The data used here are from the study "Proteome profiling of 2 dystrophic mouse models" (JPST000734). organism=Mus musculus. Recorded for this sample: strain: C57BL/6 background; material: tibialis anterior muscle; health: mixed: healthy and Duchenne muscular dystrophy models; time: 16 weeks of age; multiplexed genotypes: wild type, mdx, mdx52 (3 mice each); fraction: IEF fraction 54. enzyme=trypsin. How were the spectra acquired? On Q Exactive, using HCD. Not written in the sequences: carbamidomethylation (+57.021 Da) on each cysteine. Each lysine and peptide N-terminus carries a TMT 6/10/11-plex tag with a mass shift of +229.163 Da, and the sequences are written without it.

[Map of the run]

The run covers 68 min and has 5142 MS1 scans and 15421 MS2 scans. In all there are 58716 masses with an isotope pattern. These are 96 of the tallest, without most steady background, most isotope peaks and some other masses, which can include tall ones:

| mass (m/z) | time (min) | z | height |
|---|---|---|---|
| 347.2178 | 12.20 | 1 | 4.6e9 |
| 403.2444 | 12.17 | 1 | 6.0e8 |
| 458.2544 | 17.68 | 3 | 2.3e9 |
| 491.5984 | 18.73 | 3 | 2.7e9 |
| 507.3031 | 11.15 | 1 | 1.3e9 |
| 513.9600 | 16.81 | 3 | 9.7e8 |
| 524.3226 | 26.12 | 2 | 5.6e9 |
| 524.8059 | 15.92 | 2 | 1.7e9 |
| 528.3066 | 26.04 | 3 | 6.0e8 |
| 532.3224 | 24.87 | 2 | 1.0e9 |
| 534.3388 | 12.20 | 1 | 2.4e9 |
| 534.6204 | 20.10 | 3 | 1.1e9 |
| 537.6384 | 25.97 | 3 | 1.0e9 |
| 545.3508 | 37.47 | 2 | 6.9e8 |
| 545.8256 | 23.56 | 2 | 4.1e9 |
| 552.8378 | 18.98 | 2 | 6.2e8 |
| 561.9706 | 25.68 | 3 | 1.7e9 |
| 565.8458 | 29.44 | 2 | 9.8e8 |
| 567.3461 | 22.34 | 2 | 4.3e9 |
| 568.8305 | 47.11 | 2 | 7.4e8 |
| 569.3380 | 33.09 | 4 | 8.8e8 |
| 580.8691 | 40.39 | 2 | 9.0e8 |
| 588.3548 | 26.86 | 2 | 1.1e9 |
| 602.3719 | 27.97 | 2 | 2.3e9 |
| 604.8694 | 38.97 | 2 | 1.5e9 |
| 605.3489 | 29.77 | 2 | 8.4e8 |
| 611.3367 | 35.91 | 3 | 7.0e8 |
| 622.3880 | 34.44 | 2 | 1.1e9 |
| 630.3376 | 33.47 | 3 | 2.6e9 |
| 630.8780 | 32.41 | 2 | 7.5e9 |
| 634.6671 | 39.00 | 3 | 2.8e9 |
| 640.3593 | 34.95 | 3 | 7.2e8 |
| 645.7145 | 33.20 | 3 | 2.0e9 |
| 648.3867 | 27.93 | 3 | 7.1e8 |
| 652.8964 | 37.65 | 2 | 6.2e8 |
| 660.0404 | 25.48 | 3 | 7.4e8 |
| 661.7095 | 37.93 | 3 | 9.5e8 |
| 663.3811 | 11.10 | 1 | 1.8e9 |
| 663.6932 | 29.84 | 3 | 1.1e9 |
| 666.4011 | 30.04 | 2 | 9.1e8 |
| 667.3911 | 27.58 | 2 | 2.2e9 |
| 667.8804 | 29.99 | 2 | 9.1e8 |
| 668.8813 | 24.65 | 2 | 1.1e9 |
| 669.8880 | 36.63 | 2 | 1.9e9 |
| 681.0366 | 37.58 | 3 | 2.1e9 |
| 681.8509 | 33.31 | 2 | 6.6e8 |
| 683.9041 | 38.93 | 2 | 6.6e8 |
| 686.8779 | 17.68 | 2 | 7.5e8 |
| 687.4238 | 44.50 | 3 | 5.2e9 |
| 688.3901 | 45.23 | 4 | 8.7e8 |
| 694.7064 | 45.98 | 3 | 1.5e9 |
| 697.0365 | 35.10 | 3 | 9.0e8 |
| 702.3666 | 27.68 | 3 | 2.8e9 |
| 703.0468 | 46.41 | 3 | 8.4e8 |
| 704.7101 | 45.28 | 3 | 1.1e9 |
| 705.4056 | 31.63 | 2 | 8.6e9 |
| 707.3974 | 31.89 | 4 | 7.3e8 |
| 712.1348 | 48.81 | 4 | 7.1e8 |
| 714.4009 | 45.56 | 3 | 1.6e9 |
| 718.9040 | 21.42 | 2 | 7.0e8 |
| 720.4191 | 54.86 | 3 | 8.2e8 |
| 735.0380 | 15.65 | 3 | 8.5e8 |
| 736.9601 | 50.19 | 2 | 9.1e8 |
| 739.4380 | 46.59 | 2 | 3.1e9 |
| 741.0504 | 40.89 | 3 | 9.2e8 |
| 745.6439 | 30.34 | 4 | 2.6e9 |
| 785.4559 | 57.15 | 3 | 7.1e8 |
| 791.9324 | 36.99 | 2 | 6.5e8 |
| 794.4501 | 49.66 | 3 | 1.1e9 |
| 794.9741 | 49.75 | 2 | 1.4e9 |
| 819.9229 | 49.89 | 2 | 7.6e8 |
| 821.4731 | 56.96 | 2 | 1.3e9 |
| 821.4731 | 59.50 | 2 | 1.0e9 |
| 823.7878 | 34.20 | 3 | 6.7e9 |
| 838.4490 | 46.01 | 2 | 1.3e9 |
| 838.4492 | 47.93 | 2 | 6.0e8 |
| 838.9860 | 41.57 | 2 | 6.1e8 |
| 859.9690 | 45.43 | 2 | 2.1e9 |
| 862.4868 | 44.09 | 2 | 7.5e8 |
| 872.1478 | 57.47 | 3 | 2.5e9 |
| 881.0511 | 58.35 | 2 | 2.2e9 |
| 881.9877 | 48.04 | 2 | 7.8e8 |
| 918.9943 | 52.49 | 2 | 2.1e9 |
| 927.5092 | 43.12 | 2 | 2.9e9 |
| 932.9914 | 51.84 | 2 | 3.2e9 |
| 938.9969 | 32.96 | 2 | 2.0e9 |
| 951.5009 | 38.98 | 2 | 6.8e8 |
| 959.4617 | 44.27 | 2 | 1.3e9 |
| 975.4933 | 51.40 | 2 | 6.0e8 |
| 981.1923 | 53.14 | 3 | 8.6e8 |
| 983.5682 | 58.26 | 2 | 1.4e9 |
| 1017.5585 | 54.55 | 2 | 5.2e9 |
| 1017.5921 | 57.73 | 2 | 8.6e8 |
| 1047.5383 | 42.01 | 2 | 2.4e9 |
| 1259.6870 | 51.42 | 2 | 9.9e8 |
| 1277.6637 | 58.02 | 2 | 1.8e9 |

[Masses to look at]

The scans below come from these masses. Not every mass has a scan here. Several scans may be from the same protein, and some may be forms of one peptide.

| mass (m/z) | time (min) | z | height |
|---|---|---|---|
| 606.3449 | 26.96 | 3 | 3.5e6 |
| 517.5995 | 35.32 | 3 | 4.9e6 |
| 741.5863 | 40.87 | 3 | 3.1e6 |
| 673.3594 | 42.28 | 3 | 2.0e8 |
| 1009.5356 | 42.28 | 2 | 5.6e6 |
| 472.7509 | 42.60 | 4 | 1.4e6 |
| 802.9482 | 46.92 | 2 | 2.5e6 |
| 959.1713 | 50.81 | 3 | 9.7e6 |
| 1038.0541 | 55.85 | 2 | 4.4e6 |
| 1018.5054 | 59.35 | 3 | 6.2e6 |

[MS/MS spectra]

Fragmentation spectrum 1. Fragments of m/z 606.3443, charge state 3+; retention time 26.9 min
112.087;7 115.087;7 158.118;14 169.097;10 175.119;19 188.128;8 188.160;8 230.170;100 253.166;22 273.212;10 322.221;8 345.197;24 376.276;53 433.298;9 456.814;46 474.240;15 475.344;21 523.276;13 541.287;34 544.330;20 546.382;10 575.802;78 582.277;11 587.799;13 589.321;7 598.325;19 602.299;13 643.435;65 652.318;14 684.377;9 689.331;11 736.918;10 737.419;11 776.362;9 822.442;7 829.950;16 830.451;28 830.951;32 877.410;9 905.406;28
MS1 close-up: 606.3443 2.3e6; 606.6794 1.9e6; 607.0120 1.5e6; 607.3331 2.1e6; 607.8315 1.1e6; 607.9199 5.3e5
Best candidate: DEQSSELRPAVK (prob. 0.99)
Source protein: Myelin protein P0 (Mpz, A0A5F8MPM4)
Ion assignments: 112.09 immonium R-NH3, 230.17 whole tag, 322.22 y4++, 345.20 b1, 376.28 y1, 456.81 y6++, 474.24 b2, 475.34 y2, 546.38 y3, 587.80 b8++, 602.30 b3, 643.44 y4, 689.33 b4, 736.92 y11++, 737.42 y11++ isotope, 776.36 b5, 877.41 a6, 905.41 b6

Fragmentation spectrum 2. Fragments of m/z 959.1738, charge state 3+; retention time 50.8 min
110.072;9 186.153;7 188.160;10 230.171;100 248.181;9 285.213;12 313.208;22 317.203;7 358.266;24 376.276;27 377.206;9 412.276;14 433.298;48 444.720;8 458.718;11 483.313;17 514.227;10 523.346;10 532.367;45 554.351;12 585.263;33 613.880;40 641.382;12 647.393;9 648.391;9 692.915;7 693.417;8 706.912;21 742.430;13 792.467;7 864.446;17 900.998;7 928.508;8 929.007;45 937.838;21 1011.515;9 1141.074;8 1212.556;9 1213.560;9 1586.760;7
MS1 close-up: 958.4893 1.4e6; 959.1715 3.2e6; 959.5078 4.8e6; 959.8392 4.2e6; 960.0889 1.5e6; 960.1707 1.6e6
Best candidate: M[Oxidation]VAASIKDGEAVW[Dioxidation]FGCDVGK (prob. 0.35)
Source protein: Bleomycin hydrolase (Blmh, Q8R016), if the peptide is right
Ion assignments: 230.17 whole tag, 358.27 y1-H2O, 376.28 y1, 377.21 b1, 412.28 b2-CH4SO, 433.30 y2, 483.31 b3-CH4SO, 532.37 y3, 554.35 b4-CH4SO, 641.38 b5-CH4SO, 647.39 y4, 864.45 y6, 937.84 precursor-CH4SO+++, 1011.52 y7, 1212.56 y8-NH3, 1213.56 y8-NH3 isotope

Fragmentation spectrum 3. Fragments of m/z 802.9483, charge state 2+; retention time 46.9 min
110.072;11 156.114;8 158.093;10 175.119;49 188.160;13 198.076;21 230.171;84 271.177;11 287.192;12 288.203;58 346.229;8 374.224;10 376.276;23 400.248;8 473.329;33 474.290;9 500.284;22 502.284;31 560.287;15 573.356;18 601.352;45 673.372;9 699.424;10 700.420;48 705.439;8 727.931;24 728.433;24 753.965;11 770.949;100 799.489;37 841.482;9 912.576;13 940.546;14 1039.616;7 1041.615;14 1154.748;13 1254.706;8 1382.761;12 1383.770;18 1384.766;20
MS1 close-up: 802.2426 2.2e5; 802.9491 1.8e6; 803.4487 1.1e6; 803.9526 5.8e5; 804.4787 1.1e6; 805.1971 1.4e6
Best candidate: GSQVVVIEM[Oxidation]ELR (prob. 0.99)
Source protein: Myelin protein P0 (Mpz, A0A5F8MPM4)
Ion assignments: 158.09 y1-NH3, 175.12 y1, 230.17 whole tag, 271.18 y2-NH3, 287.19 b1, 288.20 y2, 346.23 a2, 374.22 b2, 474.29 a3, 500.28 y4-CH4SO, 502.28 b3, 573.36 a4, 601.35 b4, 700.42 b5, 770.95 precursor-CH4SO++, 799.49 b6, 841.48 y7-CH4SO, 912.58 b7, 940.55 y8-CH4SO, 1039.62 y9-CH4SO, 1041.62 b8, 1254.71 y11-CH4SO

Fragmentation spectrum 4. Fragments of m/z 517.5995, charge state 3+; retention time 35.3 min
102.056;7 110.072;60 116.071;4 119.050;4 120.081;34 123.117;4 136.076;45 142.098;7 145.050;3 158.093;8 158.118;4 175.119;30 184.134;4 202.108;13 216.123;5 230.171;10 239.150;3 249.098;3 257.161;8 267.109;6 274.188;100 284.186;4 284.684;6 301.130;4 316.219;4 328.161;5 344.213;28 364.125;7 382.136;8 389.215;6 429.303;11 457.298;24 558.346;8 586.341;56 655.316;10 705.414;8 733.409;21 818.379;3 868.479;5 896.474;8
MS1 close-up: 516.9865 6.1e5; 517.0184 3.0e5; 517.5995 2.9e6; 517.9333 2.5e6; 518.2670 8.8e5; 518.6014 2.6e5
Best candidate: NLEFYHEDVR (prob. 0.99)
Source protein: Sickle tail protein (Skt, A2AQ25)
Ion assignments: 102.06 immonium E, 110.07 immonium H, 120.08 immonium F, 136.08 immonium Y, 158.09 y1-NH3, 175.12 y1, 230.17 whole tag, 249.10 internal HE-H2O, 257.16 y2-NH3, 267.11 internal HE, 274.19 y2, 301.13 internal YH, 316.22 a1, 328.16 y5++, 344.21 b1, 364.13 internal HED-H2O, 382.14 internal HED, 389.22 y3, 429.30 a2, 457.30 b2, 558.35 a3, 586.34 b3, 655.32 y5, 705.41 a4, 733.41 b4, 818.38 y6, 868.48 a5, 896.47 b5

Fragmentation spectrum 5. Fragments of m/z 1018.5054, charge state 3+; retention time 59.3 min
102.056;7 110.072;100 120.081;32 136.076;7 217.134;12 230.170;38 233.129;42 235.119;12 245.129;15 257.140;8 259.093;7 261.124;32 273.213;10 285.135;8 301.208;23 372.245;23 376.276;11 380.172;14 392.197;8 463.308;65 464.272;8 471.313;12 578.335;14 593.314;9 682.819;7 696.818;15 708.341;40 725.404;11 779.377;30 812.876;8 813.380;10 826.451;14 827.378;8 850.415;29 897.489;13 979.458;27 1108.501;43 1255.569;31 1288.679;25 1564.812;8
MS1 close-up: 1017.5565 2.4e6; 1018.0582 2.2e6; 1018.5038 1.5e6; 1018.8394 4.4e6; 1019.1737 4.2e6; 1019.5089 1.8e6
Best candidate: AYEDAAEEFHPYIPFFATFDSK (prob. 0.99)
Source protein: Calsequestrin-1 (Casq1, O09165)
Ion assignments: 102.06 immonium E, 110.07 immonium H, 120.08 immonium F, 136.08 immonium Y, 217.13 internal PF-CO, 230.17 whole tag, 233.13 internal PY-CO, 235.12 internal HP, 245.13 internal PF, 257.14 internal FH-CO, 259.09 internal EE, 261.12 internal PY, 273.21 a1, 285.14 internal FH, 301.21 b1, 376.28 y1, 392.20 internal PFF, 463.31 y2, 464.27 b2, 578.34 y3, 593.31 b3, 696.82 b10++, 708.34 b4, 725.40 y4, 779.38 b5, 826.45 y5, 850.42 b6, 897.49 y6, 979.46 b7, 1108.50 b8, 1255.57 b9, 1288.68 y9, 1564.81 y11

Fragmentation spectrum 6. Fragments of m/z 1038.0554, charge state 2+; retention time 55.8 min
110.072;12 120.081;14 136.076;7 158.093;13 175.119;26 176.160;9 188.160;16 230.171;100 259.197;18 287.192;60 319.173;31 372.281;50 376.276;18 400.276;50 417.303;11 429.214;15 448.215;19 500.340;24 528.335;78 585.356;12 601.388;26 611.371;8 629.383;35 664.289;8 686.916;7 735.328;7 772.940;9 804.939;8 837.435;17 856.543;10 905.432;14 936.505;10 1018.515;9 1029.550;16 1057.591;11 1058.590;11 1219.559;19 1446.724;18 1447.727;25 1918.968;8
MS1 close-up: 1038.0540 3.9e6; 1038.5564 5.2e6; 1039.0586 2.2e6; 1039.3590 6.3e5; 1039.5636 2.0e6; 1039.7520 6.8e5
Best candidate: GLQTPLW[Dioxidation]IGLASEEGSR (prob. 0.90)
Source protein: C-type mannose receptor 2 (Mrc2, Q64449)
Ion assignments: 158.09 y1-NH3, 175.12 y1, 230.17 whole tag, 259.20 a1, 287.19 b1, 319.17 y3, 372.28 a2, 400.28 b2, 429.21 internal PLW[Dioxidation], 448.22 y4, 500.34 a3, 528.34 b3, 601.39 a4, 611.37 b4-H2O, 629.38 b4, 664.29 y6, 735.33 y7, 905.43 y9, 1018.52 y10, 1057.59 b7, 1058.59 b7 isotope, 1219.56 y11-NH3, 1446.72 y13, 1447.73 y13 isotope

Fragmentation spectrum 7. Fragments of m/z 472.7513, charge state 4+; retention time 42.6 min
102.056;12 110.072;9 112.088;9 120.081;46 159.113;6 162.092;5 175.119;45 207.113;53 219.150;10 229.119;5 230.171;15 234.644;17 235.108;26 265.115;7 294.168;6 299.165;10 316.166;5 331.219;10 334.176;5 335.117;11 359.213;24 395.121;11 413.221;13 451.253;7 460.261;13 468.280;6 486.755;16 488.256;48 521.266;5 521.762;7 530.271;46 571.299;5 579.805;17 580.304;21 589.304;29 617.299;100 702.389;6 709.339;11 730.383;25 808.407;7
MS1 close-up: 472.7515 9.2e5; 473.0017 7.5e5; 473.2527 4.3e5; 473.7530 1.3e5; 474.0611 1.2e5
Best candidate: EEEIVSFVEEHRR (prob. 0.99)
Source protein: Calsequestrin-1 (Casq1, O09165)
Ion assignments: 102.06 immonium E, 110.07 immonium H, 112.09 immonium R-NH3, 120.08 immonium F, 175.12 y1, 207.11 internal SF-CO, 229.12 internal VE, 230.17 whole tag, 234.64 y3++, 235.11 internal SF, 294.17 internal HR, 299.17 y4++, 316.17 internal VSF-H2O, 331.22 y2, 334.18 internal VSF, 359.21 b1, 413.22 y6++, 451.25 y3-NH3, 460.26 a2, 468.28 y3, 486.76 y7++, 488.26 b2, 521.27 y8-H2O++, 521.76 y8-NH3++, 530.27 y8++, 579.81 y9++, 580.30 y9++ isotope, 589.30 a3, 617.30 b3, 702.39 a4, 709.34 y5-NH3, 730.38 b4, 808.41 y6-NH3

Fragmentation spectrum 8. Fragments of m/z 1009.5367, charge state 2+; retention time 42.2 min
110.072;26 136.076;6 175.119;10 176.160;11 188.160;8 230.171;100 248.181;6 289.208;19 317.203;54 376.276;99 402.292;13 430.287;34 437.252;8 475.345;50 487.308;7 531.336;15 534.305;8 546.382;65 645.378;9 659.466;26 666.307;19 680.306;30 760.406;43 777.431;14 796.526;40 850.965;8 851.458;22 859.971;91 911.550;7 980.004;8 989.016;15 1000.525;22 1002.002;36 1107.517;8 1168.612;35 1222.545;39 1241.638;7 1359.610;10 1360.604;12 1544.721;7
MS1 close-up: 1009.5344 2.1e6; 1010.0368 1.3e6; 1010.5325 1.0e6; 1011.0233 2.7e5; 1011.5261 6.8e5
Best candidate: SLTNDW[Dioxidation]EDHLAVK (prob. 0.90)
Source protein: Heat shock protein HSP 90-beta (Hsp90ab1, P11499)
Ion assignments: 110.07 immonium H, 230.17 whole tag, 289.21 a1, 317.20 b1, 376.28 y1, 402.29 a2, 430.29 b2, 475.35 y2, 531.34 b3, 546.38 y3, 645.38 b4, 659.47 y4, 680.31 b9++, 760.41 b5, 796.53 y5, 911.55 y6, 1000.53 precursor-H2O++, 1107.52 b7, 1222.55 b8, 1241.64 y8-NH3, 1359.61 b9, 1360.60 b9 isotope

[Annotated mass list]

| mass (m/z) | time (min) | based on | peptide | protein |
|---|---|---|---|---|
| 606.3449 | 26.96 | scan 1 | DEQSSELRPAVK | Mpz |
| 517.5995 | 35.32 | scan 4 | NLEFYHEDVR | Skt |
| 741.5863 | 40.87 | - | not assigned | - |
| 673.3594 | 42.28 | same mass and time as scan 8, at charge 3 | SLTNDW[Dioxidation]EDHLAVK | Hsp90ab1 |
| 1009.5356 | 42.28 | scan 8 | SLTNDW[Dioxidation]EDHLAVK | Hsp90ab1 |
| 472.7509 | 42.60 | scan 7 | EEEIVSFVEEHRR | Casq1 |
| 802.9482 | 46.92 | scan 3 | GSQVVVIEM[Oxidation]ELR | Mpz |
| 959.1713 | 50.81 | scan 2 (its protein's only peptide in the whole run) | M[Oxidation]VAASIKDGEAVW[Dioxidation]FGCDVGK (only a guess) | Blmh, if the peptide is right (rests on one peptide) |
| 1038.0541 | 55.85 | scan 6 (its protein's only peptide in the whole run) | GLQTPLW[Dioxidation]IGLASEEGSR | Mrc2 (rests on one peptide) |
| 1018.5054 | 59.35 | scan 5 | AYEDAAEEFHPYIPFFATFDSK | Casq1 |

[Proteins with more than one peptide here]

- Scans 1 and 3: 2 peptides of Myelin protein P0 (Mpz, A0A5F8MPM4). These scans cover residues 267-278 and 280-291 of its 312 residues.
- Scans 5 and 7: 2 peptides of Calsequestrin-1 (Casq1, O09165). These scans cover residues 196-217 and 249-261 of its 405 residues.